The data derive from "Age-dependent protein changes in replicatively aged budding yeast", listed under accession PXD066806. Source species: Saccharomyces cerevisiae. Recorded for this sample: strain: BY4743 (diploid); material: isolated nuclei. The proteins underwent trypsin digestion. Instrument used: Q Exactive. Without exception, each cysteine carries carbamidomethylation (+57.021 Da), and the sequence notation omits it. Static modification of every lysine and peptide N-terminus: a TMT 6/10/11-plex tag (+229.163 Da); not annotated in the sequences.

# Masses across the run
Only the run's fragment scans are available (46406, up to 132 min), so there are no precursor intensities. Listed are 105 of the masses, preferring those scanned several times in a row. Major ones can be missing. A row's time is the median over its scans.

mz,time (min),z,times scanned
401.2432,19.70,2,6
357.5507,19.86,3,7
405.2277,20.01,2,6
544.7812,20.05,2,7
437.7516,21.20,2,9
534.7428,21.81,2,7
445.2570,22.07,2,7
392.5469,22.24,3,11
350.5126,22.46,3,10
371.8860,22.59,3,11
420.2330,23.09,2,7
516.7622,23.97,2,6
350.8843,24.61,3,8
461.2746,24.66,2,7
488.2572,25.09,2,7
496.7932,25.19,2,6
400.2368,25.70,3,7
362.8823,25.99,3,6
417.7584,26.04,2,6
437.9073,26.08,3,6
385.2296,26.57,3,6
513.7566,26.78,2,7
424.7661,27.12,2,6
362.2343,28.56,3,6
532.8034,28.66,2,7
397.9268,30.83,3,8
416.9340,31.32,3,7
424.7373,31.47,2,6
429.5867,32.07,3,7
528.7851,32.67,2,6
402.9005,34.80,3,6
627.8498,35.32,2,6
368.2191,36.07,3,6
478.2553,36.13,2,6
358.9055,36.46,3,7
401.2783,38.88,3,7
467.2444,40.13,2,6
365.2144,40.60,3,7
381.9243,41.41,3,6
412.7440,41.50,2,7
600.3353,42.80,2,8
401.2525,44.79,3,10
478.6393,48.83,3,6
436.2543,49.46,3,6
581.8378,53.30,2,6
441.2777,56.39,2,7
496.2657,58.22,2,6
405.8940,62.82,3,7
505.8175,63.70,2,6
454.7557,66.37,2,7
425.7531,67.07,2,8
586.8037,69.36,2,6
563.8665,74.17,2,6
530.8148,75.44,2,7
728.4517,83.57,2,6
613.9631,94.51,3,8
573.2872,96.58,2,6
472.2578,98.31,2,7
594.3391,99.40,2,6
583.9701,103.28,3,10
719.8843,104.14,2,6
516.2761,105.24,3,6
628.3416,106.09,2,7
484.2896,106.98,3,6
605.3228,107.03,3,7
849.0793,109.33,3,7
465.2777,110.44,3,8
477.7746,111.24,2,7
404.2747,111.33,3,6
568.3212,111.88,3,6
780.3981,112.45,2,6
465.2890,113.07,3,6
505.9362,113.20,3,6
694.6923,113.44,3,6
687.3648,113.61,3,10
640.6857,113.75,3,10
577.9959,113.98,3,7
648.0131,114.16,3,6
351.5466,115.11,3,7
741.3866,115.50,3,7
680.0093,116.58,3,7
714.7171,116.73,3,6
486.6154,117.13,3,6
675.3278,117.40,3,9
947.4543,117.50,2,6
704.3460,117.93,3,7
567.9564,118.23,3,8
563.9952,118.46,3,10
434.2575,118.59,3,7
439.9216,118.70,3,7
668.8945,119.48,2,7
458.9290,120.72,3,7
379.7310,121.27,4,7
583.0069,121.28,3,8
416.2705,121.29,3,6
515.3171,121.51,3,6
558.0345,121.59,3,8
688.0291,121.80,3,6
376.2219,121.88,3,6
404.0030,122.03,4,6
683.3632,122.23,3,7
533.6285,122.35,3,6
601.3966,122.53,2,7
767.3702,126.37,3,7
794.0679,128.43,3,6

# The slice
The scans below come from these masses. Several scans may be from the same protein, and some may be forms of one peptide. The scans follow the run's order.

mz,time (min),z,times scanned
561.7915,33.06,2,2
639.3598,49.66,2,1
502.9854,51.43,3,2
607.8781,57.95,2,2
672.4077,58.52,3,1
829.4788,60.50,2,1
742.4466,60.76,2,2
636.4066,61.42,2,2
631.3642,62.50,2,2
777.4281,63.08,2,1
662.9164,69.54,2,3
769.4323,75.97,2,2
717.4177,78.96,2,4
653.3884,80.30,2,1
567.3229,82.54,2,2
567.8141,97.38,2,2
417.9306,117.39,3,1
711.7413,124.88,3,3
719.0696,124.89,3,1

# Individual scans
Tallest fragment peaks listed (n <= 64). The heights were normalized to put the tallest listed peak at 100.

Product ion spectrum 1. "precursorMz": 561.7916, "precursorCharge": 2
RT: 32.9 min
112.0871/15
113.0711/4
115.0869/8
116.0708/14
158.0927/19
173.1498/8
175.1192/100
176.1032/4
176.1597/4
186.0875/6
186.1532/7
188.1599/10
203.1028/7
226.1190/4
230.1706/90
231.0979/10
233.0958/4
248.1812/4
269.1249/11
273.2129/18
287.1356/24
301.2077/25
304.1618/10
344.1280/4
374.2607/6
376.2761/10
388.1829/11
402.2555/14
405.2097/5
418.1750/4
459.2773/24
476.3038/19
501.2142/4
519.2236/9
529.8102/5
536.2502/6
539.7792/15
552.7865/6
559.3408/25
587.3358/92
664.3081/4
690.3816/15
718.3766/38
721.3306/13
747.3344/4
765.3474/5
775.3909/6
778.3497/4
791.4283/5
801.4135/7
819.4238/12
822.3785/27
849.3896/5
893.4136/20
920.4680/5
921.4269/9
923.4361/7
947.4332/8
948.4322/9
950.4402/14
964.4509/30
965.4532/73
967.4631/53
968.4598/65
Annotated peaks: 175.12: y1 | 304.16: y2 | 405.21: y3 | 536.25: y4 | 664.31: y5 | 721.33: y6 | 822.38: y7 | 301.21: b1 | 402.26: b2 | 459.28: b3 | 587.34: b4 | 718.38: b5 | 819.42: b6 | 158.09: y1-NH3 | 287.14: y2-NH3 | 388.18: y3-NH3 | 519.22: y4-NH3 | 801.41: b6-H2O | 273.21: a1 | 374.26: a2 | 559.34: a4 | 690.38: a5 | 791.43: a6 | 552.79: precursor-H2O^2 | 186.09: int(GQ) | 203.10: int(TE-CO) | 231.10: int(TE) | 233.10: int(MT) | 418.18: int(TGQM) | 112.09: imm. R-NH3 | 230.17: tag ion
Leading candidate: ATGQMTER 0.99
Protein: Vacuolar protein sorting-associated protein 1 (VPS1, P21576)

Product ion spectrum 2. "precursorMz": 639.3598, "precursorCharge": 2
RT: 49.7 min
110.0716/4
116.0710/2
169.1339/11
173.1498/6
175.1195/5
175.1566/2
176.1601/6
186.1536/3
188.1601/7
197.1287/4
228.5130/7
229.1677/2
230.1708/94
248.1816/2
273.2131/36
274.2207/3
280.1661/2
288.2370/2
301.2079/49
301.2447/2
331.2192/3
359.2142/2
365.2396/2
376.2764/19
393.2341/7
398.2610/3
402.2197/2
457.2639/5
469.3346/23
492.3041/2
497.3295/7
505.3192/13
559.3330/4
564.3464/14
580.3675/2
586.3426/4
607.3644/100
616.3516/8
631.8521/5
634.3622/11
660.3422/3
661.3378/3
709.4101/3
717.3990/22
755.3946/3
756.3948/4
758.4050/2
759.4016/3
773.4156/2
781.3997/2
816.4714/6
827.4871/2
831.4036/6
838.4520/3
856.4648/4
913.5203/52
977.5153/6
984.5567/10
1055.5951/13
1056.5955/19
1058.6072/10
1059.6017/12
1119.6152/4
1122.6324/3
Annotated peaks: 376.28: y1 | 505.32: y2 | 634.36: y3 | 781.40: y4 | 977.52: y6 | 301.21: b1 | 398.26: b2 | 497.33: b3 | 773.42: b5 | 616.35: y3-H2O | 717.40: y4-CH4SO | 816.47: y5-CH4SO | 913.52: y6-CH4SO | 580.37: b4-CH4SO | 709.41: b5-CH4SO | 755.39: b5-H2O | 838.45: b6-CH4SO | 273.21: a1 | 469.33: a3 | 607.36: precursor-CH4SO^2 | 230.17: tag ion
Leading candidate: APVM[Oxidation]EEK 0.99
Protein: Vacuolar protein sorting-associated protein 1 (VPS1, P21576)

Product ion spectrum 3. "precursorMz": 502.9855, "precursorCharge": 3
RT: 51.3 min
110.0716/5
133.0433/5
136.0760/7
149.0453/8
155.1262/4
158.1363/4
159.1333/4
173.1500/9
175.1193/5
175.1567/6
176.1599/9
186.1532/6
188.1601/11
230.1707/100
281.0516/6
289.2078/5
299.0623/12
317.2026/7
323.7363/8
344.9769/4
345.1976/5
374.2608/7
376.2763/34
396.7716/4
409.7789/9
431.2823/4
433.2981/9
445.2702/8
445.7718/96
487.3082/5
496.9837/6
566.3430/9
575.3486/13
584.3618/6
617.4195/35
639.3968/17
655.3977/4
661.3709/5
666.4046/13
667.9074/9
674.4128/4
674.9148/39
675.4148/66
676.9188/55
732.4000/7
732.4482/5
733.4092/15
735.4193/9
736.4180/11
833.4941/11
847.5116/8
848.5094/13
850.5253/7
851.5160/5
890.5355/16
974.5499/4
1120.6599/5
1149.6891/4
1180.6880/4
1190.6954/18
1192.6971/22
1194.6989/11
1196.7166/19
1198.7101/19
Annotated peaks: 376.28: y1 | 617.42: y3 | 732.45: y4 | 833.49: y5 | 317.20: b1 | 890.54: b4 | 445.77: b4^2 | 566.34: b6^2 | 487.31: y2-NH3 | 289.21: a1 | 496.98: precursor-H2O^3 | 230.17: tag ion
Leading candidate: SKTDIQK 0.80
Protein: Vacuolar protein sorting-associated protein 1 (VPS1, P21576), if the peptide is right

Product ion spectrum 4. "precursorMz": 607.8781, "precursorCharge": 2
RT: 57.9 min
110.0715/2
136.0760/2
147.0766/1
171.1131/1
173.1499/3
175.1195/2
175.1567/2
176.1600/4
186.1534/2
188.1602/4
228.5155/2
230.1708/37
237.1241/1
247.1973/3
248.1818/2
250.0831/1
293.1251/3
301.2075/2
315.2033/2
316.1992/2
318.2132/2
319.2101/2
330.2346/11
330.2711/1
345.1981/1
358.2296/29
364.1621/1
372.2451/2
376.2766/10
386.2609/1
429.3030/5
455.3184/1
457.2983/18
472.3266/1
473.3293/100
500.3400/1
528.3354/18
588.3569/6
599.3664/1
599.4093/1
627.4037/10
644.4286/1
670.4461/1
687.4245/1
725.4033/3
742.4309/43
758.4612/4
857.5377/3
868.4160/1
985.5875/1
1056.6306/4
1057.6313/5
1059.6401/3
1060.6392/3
Annotated peaks: 376.28: y1 | 473.33: y2 | 588.36: y3 | 687.42: y4 | 758.46: y5 | 857.54: y6 | 358.23: b1 | 457.30: b2 | 528.34: b3 | 627.40: b4 | 742.43: b5 | 455.32: y2-H2O | 725.40: b5-NH3 | 330.23: a1 | 429.30: a2 | 500.34: a3 | 599.41: a4 | 599.37: precursor-NH3^2 | 171.11: int(VA) | 230.17: tag ion
Leading candidate: QVAVDPK 0.99
Protein: Vacuolar protein sorting-associated protein 1 (VPS1, P21576)

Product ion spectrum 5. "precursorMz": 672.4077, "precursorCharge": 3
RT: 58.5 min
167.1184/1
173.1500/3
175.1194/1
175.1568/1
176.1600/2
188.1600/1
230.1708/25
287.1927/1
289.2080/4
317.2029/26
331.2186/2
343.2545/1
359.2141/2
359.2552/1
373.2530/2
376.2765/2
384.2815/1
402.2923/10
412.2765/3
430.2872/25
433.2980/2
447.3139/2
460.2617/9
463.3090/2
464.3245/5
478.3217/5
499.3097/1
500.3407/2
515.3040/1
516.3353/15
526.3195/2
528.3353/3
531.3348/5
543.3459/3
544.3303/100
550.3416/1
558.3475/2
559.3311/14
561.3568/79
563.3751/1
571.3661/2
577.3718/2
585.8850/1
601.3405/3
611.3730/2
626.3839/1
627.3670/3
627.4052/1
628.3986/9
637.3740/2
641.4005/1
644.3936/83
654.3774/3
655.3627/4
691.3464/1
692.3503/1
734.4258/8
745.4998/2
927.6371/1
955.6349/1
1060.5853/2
Annotated peaks: 376.28: y1 | 463.31: y2 | 550.34: y3 | 637.37: y4 | 734.43: y5 | 1060.59: y8 | 331.22: b1 | 745.50: b3 | 373.25: b3^2 | 955.63: b5 | 478.32: b5^2 | 577.37: b7^2 | 641.40: b8^2 | 927.64: a5 | 230.17: tag ion
Leading candidate: TGKPLPTQPSSSK 0.90
Protein: Vacuolar protein sorting-associated protein 1 (VPS1, P21576)

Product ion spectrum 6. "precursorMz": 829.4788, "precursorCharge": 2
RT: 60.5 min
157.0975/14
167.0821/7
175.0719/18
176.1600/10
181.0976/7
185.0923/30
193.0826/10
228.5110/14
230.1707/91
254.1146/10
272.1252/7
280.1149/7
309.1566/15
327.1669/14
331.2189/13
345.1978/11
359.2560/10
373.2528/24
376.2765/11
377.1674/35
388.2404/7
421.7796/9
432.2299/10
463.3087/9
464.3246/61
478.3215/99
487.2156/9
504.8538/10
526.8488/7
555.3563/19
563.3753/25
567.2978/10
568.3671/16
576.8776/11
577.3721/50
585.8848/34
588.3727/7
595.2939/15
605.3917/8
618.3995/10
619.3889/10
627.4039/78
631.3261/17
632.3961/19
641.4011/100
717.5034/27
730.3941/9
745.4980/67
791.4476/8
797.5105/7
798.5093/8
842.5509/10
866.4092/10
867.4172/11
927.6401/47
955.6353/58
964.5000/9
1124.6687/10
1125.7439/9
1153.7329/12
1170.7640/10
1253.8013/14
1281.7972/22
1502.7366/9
Against scan 5, the neutral mass is about 357.26 Da lighter. Recurring here: scan 5's b1, b3, b5, b7^2 and b8^2. Moved by the same mass: scan 5's y3 to 193.08 (y2 here), y4 to 280.11 (y3 here), y5 to 377.17 (y4 here).
Annotated peaks: 193.08: y2 | 280.11: y3 | 377.17: y4 | 331.22: b1 | 388.24: b2 | 745.50: b3 | 842.55: b4 | 955.64: b5 | 526.85: b6^2 | 1153.73: b7 | 577.37: b7^2 | 1281.80: b8 | 641.40: b8^2 | 175.07: y2-H2O | 487.22: y5-H2O | 568.37: b7-H2O^2 | 632.40: b8-H2O^2 | 717.50: a3 | 927.64: a5 | 1125.74: a7 | 1253.80: a8 | 254.11: int(PSS-H2O) | 272.13: int(PSS) | 309.16: int(PTQ-H2O) | 327.17: int(PTQ) | 230.17: tag ion
Leading candidate: TGKPLPTQPSSS 0.99
Protein: Vacuolar protein sorting-associated protein 1 (VPS1, P21576)

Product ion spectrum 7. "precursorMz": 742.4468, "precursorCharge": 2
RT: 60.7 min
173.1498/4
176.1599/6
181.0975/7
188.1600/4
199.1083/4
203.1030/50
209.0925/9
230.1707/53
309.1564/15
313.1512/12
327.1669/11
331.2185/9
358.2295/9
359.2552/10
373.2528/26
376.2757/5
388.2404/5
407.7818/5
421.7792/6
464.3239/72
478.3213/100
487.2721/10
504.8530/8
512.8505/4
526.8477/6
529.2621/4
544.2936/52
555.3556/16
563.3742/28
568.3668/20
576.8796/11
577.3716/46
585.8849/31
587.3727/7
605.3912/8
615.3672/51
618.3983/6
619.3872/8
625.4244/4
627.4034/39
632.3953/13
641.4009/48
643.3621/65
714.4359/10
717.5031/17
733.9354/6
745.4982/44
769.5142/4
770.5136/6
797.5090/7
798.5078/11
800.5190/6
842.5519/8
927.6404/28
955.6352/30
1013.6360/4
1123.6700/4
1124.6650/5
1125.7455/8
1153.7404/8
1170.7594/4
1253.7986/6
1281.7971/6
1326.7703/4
Against scan 6, the neutral mass is about 174.06 Da lighter. Recurring here: scan 6's b3, b4, b5, b6^2, b7, b7^2, b8 and b8^2. Shifted by that mass: scan 6's y4 to 203.10 (y2 here).
Annotated peaks: 203.10: y2 | 529.26: y5 | 331.22: b1 | 388.24: b2 | 745.50: b3 | 842.55: b4 | 955.64: b5 | 478.32: b5^2 | 526.85: b6^2 | 1153.74: b7 | 577.37: b7^2 | 1281.80: b8 | 641.40: b8^2 | 313.15: y3-H2O | 568.37: b7-H2O^2 | 632.40: b8-H2O^2 | 717.50: a3 | 927.64: a5 | 1125.75: a7 | 1253.80: a8 | 733.94: precursor-NH3^2 | 309.16: int(PTQ-H2O) | 327.17: int(PTQ) | 625.42: int(GKPL) | 230.17: tag ion
Leading candidate: TGKPLPTQPS 0.99
Protein: Vacuolar protein sorting-associated protein 1 (VPS1, P21576)

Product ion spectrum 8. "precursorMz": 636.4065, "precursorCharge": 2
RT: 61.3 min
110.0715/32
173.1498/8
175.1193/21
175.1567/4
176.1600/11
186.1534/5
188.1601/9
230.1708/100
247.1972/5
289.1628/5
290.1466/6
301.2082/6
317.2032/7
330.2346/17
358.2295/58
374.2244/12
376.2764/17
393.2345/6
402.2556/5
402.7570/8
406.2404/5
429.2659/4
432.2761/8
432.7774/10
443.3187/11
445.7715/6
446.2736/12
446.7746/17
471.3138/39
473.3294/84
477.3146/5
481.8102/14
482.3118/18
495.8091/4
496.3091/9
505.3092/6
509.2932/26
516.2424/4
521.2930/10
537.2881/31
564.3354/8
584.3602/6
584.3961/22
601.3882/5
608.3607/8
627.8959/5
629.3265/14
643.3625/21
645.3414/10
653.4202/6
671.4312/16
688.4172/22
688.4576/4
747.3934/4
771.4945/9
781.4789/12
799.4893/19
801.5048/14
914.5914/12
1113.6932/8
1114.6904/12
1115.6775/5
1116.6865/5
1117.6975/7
Annotated peaks: 376.28: y1 | 473.33: y2 | 601.39: y3 | 688.42: y4 | 801.50: y5 | 914.59: y6 | 358.23: b1 | 471.31: b2 | 584.40: b3 | 671.43: b4 | 799.49: b5 | 584.36: y3-NH3 | 653.42: b4-H2O | 781.48: b5-H2O | 330.23: a1 | 443.32: a2 | 771.49: a5 | 627.90: precursor-NH3^2 | 230.17: tag ion
Leading candidate: QIISQPK 0.99
Protein: Vacuolar protein sorting-associated protein 1 (VPS1, P21576)

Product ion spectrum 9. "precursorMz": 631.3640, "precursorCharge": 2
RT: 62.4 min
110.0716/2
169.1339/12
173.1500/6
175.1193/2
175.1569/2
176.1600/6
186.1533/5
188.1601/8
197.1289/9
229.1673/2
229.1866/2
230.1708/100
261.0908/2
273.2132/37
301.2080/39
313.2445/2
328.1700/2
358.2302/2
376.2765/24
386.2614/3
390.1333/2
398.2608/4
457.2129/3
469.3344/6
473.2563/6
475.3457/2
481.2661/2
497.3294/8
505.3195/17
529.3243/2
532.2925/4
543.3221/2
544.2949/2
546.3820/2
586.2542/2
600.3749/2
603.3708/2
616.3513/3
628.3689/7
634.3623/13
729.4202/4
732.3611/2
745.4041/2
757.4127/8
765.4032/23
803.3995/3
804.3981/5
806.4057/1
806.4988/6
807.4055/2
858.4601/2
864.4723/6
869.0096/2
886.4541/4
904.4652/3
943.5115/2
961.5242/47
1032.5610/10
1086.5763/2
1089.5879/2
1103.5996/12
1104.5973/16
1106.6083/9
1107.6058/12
Relative to scan 2, this peptide measures about 15.99 Da lighter. Recurring here: scan 2's b1, b2, b3, y1, y2 and y3. Moved by the same mass: that scan's b5 to 757.41, y4 to 765.40, y6 to 961.52.
Annotated peaks: 376.28: y1 | 505.32: y2 | 634.36: y3 | 765.40: y4 | 864.47: y5 | 961.52: y6 | 481.27: y6^2 | 301.21: b1 | 398.26: b2 | 497.33: b3 | 628.37: b4 | 757.41: b5 | 886.45: b6 | 616.35: y3-H2O | 943.51: y6-H2O | 273.21: a1 | 469.33: a3 | 600.37: a4 | 729.42: a5 | 858.46: a6 | 169.13: int(PV-CO) | 197.13: int(PV) | 261.09: int(ME) | 328.17: int(PVM) | 390.13: int(MEE) | 457.21: int(PVME) | 586.25: int(PVMEE) | 230.17: tag ion
Leading candidate: APVMEEK 0.99
Protein: Vacuolar protein sorting-associated protein 1 (VPS1, P21576)

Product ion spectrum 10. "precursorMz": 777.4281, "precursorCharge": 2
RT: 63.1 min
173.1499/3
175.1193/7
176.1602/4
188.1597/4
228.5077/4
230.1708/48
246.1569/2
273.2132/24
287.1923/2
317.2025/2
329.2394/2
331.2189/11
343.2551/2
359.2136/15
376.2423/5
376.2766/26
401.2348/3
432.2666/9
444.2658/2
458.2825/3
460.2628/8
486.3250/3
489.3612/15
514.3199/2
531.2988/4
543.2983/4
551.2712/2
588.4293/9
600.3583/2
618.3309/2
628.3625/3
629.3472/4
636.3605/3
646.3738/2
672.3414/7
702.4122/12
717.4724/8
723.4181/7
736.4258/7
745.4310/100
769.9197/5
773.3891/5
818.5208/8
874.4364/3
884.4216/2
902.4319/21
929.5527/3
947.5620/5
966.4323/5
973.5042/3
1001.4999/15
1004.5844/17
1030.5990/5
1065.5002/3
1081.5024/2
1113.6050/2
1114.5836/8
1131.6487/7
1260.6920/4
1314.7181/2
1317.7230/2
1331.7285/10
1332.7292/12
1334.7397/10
Annotated peaks: 376.28: y1 | 489.36: y2 | 588.43: y3 | 717.47: y4 | 818.52: y5 | 947.56: y6 | 359.21: b1 | 460.26: b2 | 966.43: b6 | 1065.50: b7 | 929.55: y6-H2O | 1030.60: y7-CH4SO | 1131.65: y8-CH4SO | 543.30: b3-CH4SO | 672.34: b4-CH4SO | 773.39: b5-CH4SO | 902.43: b6-CH4SO | 1001.50: b7-CH4SO | 1114.58: b8-CH4SO | 331.22: a1 | 432.27: a2 | 745.43: precursor-CH4SO^2 | 230.17: tag ion
Leading candidate: ETM[Oxidation]ETEVIK 0.99
Protein: Vacuolar protein sorting-associated protein 1 (VPS1, P21576)

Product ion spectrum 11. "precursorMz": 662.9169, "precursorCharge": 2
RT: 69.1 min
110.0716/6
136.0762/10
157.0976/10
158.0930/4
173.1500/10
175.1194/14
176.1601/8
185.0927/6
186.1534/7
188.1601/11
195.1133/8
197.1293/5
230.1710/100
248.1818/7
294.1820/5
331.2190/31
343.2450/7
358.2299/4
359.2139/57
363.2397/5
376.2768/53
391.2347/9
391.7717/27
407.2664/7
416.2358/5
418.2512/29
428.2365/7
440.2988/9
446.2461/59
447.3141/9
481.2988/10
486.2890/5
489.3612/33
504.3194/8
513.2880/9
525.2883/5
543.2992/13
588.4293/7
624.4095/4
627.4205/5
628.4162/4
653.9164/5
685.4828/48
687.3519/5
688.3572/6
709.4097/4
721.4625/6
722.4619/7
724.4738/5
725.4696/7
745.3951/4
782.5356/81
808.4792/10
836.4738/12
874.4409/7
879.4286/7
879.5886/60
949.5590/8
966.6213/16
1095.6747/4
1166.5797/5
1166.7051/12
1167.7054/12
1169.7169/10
Annotated peaks: 376.28: y1 | 489.36: y2 | 588.43: y3 | 685.48: y4 | 343.25: y4^2 | 782.54: y5 | 391.77: y5^2 | 879.59: y6 | 440.30: y6^2 | 966.62: y7 | 359.21: b1 | 446.25: b2 | 543.30: b3 | 836.47: b6 | 949.56: b7 | 428.24: b2-H2O | 525.29: b3-H2O | 331.22: a1 | 418.25: a2 | 808.48: a6 | 653.92: precursor-H2O^2 | 157.10: int(SP-CO) | 185.09: int(SP) | 195.11: int(PP) | 197.13: int(PV) | 294.18: int(PPV) | 391.23: int(PPPV) | 407.27: int(PPVL) | 504.32: int(PPPVL) | 230.17: tag ion
Leading candidate: ESPPPVLK 0.99
Protein: Vacuolar protein sorting-associated protein 1 (VPS1, P21576)

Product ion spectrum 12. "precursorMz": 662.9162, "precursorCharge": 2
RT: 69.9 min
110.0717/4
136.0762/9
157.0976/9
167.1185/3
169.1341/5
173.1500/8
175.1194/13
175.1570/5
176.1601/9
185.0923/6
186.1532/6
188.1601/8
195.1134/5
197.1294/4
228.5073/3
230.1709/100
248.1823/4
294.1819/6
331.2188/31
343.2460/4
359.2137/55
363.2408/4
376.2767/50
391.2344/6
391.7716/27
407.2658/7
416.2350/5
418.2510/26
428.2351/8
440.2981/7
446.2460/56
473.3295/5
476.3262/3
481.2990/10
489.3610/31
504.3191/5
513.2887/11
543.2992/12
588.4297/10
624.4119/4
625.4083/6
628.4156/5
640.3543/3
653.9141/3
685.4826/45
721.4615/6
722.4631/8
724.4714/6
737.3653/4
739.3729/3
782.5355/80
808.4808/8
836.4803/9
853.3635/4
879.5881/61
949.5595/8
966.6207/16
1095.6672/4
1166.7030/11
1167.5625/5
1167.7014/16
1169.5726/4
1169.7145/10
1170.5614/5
Same precursor as scan 11. Shared peaks include scan 11's y3, y4, y4^2, y5, y5^2, y6, y6^2 and y7.
Annotated peaks: 376.28: y1 | 489.36: y2 | 588.43: y3 | 685.48: y4 | 343.25: y4^2 | 782.54: y5 | 391.77: y5^2 | 879.59: y6 | 440.30: y6^2 | 966.62: y7 | 359.21: b1 | 446.25: b2 | 543.30: b3 | 640.35: b4 | 836.48: b6 | 949.56: b7 | 428.24: b2-H2O | 331.22: a1 | 418.25: a2 | 808.48: a6 | 653.91: precursor-H2O^2 | 157.10: int(SP-CO) | 167.12: int(PP-CO) | 169.13: int(PV-CO) | 185.09: int(SP) | 195.11: int(PP) | 197.13: int(PV) | 294.18: int(PPV) | 391.23: int(PPPV) | 407.27: int(PPVL) | 504.32: int(PPPVL) | 230.17: tag ion
Leading candidate: ESPPPVLK 0.99
Protein: Vacuolar protein sorting-associated protein 1 (VPS1, P21576)

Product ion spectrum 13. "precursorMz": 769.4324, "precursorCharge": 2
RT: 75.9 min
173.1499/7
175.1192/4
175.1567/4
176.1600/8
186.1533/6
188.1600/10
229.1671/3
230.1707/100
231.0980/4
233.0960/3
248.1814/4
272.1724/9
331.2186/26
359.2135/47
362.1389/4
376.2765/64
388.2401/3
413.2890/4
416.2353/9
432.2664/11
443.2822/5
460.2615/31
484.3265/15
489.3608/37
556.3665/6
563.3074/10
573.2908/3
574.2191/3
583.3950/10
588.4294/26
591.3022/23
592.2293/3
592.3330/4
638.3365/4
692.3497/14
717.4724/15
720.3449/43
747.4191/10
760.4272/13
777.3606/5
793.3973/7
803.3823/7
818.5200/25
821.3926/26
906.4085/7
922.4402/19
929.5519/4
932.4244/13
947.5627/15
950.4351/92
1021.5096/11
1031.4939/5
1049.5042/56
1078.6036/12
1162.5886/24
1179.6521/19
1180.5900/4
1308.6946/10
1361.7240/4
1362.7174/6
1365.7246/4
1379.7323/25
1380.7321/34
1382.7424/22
Against scan 10, the neutral mass is about 15.99 Da lighter. Shared peaks include that scan's b1, b2, y1, y2, y3, y4, y5 and y6. Moved by the same mass: scan 10's b6 to 950.44, b7 to 1049.50.
Annotated peaks: 376.28: y1 | 489.36: y2 | 588.43: y3 | 717.47: y4 | 818.52: y5 | 947.56: y6 | 1078.60: y7 | 1179.65: y8 | 359.21: b1 | 460.26: b2 | 591.30: b3 | 720.34: b4 | 821.39: b5 | 950.44: b6 | 1049.50: b7 | 1162.59: b8 | 929.55: y6-H2O | 573.29: b3-H2O | 803.38: b5-H2O | 932.42: b6-H2O | 1031.49: b7-H2O | 331.22: a1 | 432.27: a2 | 563.31: a3 | 692.35: a4 | 793.40: a5 | 922.44: a6 | 1021.51: a7 | 760.43: precursor-H2O^2 | 231.10: int(ET) | 233.10: int(TM) | 362.14: int(TME) | 230.17: tag ion
Leading candidate: ETMETEVIK 0.99
Protein: Vacuolar protein sorting-associated protein 1 (VPS1, P21576)

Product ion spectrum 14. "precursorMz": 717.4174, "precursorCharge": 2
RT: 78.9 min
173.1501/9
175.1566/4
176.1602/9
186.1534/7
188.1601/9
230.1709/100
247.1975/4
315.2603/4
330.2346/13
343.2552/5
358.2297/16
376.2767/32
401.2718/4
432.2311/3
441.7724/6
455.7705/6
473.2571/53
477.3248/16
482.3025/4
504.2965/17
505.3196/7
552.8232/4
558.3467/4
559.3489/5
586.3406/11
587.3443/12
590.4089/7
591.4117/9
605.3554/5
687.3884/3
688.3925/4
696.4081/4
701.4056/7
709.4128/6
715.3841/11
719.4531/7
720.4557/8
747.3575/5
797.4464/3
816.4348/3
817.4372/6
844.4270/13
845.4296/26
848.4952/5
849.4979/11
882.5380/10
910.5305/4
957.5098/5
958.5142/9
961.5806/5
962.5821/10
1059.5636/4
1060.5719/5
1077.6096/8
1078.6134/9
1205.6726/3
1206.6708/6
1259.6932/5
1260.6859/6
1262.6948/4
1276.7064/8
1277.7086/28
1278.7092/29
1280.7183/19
Annotated peaks: 376.28: y1 | 477.32: y2 | 590.41: y3 | 719.45: y4 | 848.50: y5 | 961.58: y6 | 358.23: b1 | 473.26: b2 | 586.34: b3 | 715.38: b4 | 844.43: b5 | 957.51: b6 | 330.23: a1 | 558.35: a3 | 687.39: a4 | 816.43: a5 | 230.17: tag ion
Leading candidate: QDIEELTK 0.99
Protein: Vacuolar protein sorting-associated protein 1 (VPS1, P21576)

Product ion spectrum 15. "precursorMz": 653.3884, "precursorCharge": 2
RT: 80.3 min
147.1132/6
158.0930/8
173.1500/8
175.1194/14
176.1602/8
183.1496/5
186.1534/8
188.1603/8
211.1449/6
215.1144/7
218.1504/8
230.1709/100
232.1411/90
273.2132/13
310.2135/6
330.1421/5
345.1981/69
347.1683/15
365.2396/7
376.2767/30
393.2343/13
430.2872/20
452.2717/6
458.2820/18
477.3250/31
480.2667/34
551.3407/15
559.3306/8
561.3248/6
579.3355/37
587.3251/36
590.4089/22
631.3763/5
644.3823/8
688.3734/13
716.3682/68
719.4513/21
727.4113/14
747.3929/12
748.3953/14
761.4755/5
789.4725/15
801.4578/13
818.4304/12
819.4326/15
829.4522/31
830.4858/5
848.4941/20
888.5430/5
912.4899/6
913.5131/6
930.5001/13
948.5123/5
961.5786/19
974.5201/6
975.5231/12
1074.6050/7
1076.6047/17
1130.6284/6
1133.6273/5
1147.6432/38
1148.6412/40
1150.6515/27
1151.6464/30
Relative to scan 14, the neutral mass is about 128.06 Da lighter. Shared peaks include that scan's y1, y2, y3, y4, y5 and y6. Shifted by that mass: scan 14's b2 to 345.20 (b1 here), b3 to 458.28 (b2 here), b4 to 587.33 (b3 here), b5 to 716.37 (b4 here), b6 to 829.45 (b5 here).
Annotated peaks: 376.28: y1 | 477.33: y2 | 590.41: y3 | 719.45: y4 | 848.49: y5 | 961.58: y6 | 345.20: b1 | 458.28: b2 | 587.33: b3 | 716.37: b4 | 829.45: b5 | 930.50: b6 | 830.49: y5-H2O | 912.49: b6-H2O | 430.29: a2 | 559.33: a3 | 688.37: a4 | 801.46: a5 | 644.38: precursor-H2O^2 | 230.17: tag ion
Leading candidate: DIEELTK 0.99
Protein: Vacuolar protein sorting-associated protein 1 (VPS1, P21576)

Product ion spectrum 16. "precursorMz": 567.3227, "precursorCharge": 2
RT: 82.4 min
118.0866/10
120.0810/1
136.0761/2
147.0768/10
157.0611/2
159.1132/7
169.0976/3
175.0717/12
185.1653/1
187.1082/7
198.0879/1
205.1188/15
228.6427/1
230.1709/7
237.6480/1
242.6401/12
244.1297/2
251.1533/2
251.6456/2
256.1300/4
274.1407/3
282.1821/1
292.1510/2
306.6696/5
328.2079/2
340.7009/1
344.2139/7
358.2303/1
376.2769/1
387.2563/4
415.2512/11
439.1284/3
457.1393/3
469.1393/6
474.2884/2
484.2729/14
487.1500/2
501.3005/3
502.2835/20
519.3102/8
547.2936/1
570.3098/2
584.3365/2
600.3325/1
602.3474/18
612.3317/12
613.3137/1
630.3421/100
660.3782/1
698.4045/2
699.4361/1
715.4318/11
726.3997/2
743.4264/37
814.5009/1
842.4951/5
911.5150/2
Annotated peaks: 118.09: y1 | 205.12: y2 | 292.15: y3 | 344.21: b1 | 415.25: b2 | 502.28: b3 | 630.34: b4 | 743.43: b5 | 842.50: b6 | 187.11: y2-H2O | 274.14: y3-H2O | 484.27: b3-H2O | 612.33: b4-H2O | 613.31: b4-NH3 | 726.40: b5-NH3 | 911.52: b7-H2O | 387.26: a2 | 474.29: a3 | 602.35: a4 | 715.43: a5 | 814.50: a6 | 147.08: int(SS-CO) | 157.06: int(SS-H2O) | 175.07: int(SS) | 230.17: tag ion
Leading candidate: NASQIVSSV 0.99
Protein: Vacuolar protein sorting-associated protein 1 (VPS1, P21576)

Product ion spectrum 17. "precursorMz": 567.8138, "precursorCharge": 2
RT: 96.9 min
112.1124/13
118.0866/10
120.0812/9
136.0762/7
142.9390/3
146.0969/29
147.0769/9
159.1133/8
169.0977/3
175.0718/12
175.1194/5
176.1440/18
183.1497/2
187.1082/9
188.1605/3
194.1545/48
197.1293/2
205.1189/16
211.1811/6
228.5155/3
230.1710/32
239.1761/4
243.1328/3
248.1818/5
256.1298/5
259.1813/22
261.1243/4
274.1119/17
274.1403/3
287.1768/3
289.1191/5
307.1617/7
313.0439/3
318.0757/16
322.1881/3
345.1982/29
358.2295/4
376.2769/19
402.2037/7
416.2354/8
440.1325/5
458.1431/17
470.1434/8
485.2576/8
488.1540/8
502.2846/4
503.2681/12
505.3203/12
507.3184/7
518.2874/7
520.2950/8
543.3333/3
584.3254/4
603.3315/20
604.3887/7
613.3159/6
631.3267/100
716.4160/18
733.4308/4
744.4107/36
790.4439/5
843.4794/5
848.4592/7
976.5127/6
Against scan 16, this peptide measures about 0.98 Da heavier. Recurring here: scan 16's y1 and y2. Shifted by that mass: scan 16's b1 to 345.20, b2 to 416.24, b3 to 503.27, b4 to 631.33, b5 to 744.41.
Annotated peaks: 118.09: y1 | 205.12: y2 | 345.20: b1 | 416.24: b2 | 503.27: b3 | 631.33: b4 | 744.41: b5 | 843.48: b6 | 187.11: y2-H2O | 274.14: y3-H2O | 485.26: b3-H2O | 613.32: b4-H2O | 603.33: a4 | 716.42: a5 | 230.17: tag ion
Leading candidate: N[Deamidated]ASQIVSSV 0.99
Protein: Vacuolar protein sorting-associated protein 1 (VPS1, P21576)

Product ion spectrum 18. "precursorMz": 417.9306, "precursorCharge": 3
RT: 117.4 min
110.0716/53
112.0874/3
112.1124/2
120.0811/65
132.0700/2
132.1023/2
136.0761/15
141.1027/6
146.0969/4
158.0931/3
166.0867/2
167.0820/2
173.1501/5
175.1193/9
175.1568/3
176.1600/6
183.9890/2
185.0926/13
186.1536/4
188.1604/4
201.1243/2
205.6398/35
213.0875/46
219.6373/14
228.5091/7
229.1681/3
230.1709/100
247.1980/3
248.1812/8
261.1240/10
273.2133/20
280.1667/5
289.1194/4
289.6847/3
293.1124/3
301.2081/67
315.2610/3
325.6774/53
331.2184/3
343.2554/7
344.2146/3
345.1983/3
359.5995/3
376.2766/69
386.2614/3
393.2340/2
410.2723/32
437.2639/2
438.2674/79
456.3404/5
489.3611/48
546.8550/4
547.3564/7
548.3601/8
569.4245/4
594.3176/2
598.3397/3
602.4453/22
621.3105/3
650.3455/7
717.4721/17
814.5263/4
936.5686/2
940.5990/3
Annotated peaks: 376.28: y1 | 489.36: y2 | 602.45: y3 | 717.47: y4 | 814.53: y5 | 301.21: b1 | 438.27: b2 | 219.64: b2^2 | 650.35: b4 | 325.68: b4^2 | 273.21: a1 | 410.27: a2 | 185.09: int(PD-CO) | 213.09: int(PD) | 110.07: imm. H | 230.17: tag ion
Leading candidate: AHPDLLK 0.99
Protein: Vacuolar protein sorting-associated protein 1 (VPS1, P21576)

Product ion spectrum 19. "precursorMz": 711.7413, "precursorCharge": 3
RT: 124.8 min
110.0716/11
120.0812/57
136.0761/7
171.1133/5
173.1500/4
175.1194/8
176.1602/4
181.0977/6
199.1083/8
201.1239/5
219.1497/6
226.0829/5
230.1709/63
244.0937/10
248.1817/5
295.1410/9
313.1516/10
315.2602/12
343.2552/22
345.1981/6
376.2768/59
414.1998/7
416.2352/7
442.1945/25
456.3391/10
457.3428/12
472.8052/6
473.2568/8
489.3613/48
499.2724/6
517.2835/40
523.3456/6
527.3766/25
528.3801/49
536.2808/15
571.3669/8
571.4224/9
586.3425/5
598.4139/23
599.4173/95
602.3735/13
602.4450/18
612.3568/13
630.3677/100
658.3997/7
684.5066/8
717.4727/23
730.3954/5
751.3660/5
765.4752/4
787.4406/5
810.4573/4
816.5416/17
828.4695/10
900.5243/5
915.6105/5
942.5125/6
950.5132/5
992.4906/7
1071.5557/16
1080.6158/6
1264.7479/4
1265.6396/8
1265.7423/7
Annotated peaks: 376.28: y1 | 489.36: y2 | 602.45: y3 | 717.47: y4 | 816.54: y5 | 915.61: y6 | 345.20: b1 | 416.24: b2 | 517.28: b3 | 630.37: b4 | 828.47: b6 | 942.51: b7 | 1071.56: b8 | 499.27: b3-H2O | 612.36: b4-H2O | 810.46: b6-H2O | 602.37: a4 | 171.11: int(PT-CO) | 181.10: int(PT-H2O) | 199.11: int(PT) | 226.08: int(NE-H2O) | 244.09: int(NE) | 295.14: int(PTN-H2O) | 313.15: int(PTN) | 442.19: int(PTNE) | 120.08: imm. F | 230.17: tag ion
Leading candidate: DATIPTNEFVVDIIK 0.99
Protein: Vacuolar protein sorting-associated protein 1 (VPS1, P21576)

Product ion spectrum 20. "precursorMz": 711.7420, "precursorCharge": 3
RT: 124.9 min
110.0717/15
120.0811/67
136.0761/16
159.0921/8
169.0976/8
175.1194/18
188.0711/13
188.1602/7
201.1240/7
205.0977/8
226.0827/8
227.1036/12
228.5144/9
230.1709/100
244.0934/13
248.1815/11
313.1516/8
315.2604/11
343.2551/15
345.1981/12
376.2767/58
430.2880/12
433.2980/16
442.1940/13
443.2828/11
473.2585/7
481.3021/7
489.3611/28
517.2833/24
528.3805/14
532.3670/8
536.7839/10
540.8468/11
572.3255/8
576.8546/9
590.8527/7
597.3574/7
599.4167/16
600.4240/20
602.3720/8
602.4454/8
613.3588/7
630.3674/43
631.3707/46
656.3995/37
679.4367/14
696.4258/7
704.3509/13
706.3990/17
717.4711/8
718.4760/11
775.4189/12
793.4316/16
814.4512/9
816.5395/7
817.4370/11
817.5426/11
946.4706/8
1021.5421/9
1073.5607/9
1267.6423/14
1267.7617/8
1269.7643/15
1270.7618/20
Same precursor as scan 19 and at about the same time. Recurring here: that scan's b1, b3, b4, y1, y2, y3, y4 and y5.
Annotated peaks: 376.28: y1 | 489.36: y2 | 602.45: y3 | 717.47: y4 | 816.54: y5 | 345.20: b1 | 517.28: b3 | 630.37: b4 | 602.37: a4 | 313.15: int(PTN) | 442.19: int(PTNE) | 120.08: imm. F | 230.17: tag ion
Leading candidate: DATIPTNEFVVDIIK 0.99
Protein: Vacuolar protein sorting-associated protein 1 (VPS1, P21576)

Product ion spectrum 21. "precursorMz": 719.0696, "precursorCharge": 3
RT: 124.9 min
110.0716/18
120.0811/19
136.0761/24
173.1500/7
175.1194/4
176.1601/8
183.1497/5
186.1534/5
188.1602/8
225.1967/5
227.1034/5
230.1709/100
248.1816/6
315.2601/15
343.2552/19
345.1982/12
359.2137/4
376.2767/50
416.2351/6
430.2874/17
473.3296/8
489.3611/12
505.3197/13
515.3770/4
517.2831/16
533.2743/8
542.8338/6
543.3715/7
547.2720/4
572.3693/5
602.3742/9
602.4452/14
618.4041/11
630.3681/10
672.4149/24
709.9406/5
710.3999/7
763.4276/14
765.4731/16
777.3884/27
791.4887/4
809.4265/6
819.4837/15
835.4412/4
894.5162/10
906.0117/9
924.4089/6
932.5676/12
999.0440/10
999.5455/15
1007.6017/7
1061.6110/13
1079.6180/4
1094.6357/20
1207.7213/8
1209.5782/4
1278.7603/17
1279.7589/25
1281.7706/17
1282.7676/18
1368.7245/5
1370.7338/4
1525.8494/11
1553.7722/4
Against scan 20, the neutral mass is about 21.98 Da heavier. Recurring here: that scan's b1, b3, b4, y1, y2 and y3.
Annotated peaks: 376.28: y1 | 489.36: y2 | 602.45: y3 | 1525.85: y11 | 763.43: y11^2 | 906.01: y14^2 | 345.20: b1 | 416.24: b2 | 517.28: b3 | 630.37: b4 | 1553.77: b12 | 602.37: a4 | 120.08: imm. F | 230.17: tag ion
Leading candidate: DATIPTNEFVVDIIK and a sodium ion in place of a proton (+21.982 Da), position not fixed by the fragments 0.90
Protein: Vacuolar protein sorting-associated protein 1 (VPS1, P21576)

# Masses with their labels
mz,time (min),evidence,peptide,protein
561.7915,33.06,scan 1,ATGQMTER,VPS1
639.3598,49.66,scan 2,APVM[Oxidation]EEK,VPS1
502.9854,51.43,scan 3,SKTDIQK (uncertain),"VPS1, if the peptide is right"
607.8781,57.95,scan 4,QVAVDPK,VPS1
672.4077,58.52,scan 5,TGKPLPTQPSSSK,VPS1
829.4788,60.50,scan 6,TGKPLPTQPSSS,VPS1
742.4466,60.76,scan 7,TGKPLPTQPS,VPS1
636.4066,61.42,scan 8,QIISQPK,VPS1
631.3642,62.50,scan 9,APVMEEK,VPS1
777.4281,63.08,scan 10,ETM[Oxidation]ETEVIK,VPS1
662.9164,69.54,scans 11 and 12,ESPPPVLK,VPS1
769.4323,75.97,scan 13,ETMETEVIK,VPS1
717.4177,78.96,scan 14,QDIEELTK,VPS1
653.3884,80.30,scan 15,DIEELTK,VPS1
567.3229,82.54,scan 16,NASQIVSSV,VPS1
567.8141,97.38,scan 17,N[Deamidated]ASQIVSSV,VPS1
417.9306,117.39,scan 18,AHPDLLK,VPS1
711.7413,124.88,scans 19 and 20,DATIPTNEFVVDIIK,VPS1
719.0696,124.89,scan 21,"DATIPTNEFVVDIIK, carrying a sodium ion in place of a proton (+21.982 Da) at an undetermined site",VPS1

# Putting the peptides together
- Scans 1, 2, 4, 5, 6, 7, 8, 9, 10, 11, 12, 13, 14, 15, 16, 17, 18, 19, 20 and 21: 14 peptides of Vacuolar protein sorting-associated protein 1 (VPS1, P21576). These scans cover residues 480-486, 507-521, 530-536, 552-578, 598-622, 668-675 and 696-704 of its 704 residues. Scan 3 may belong here too.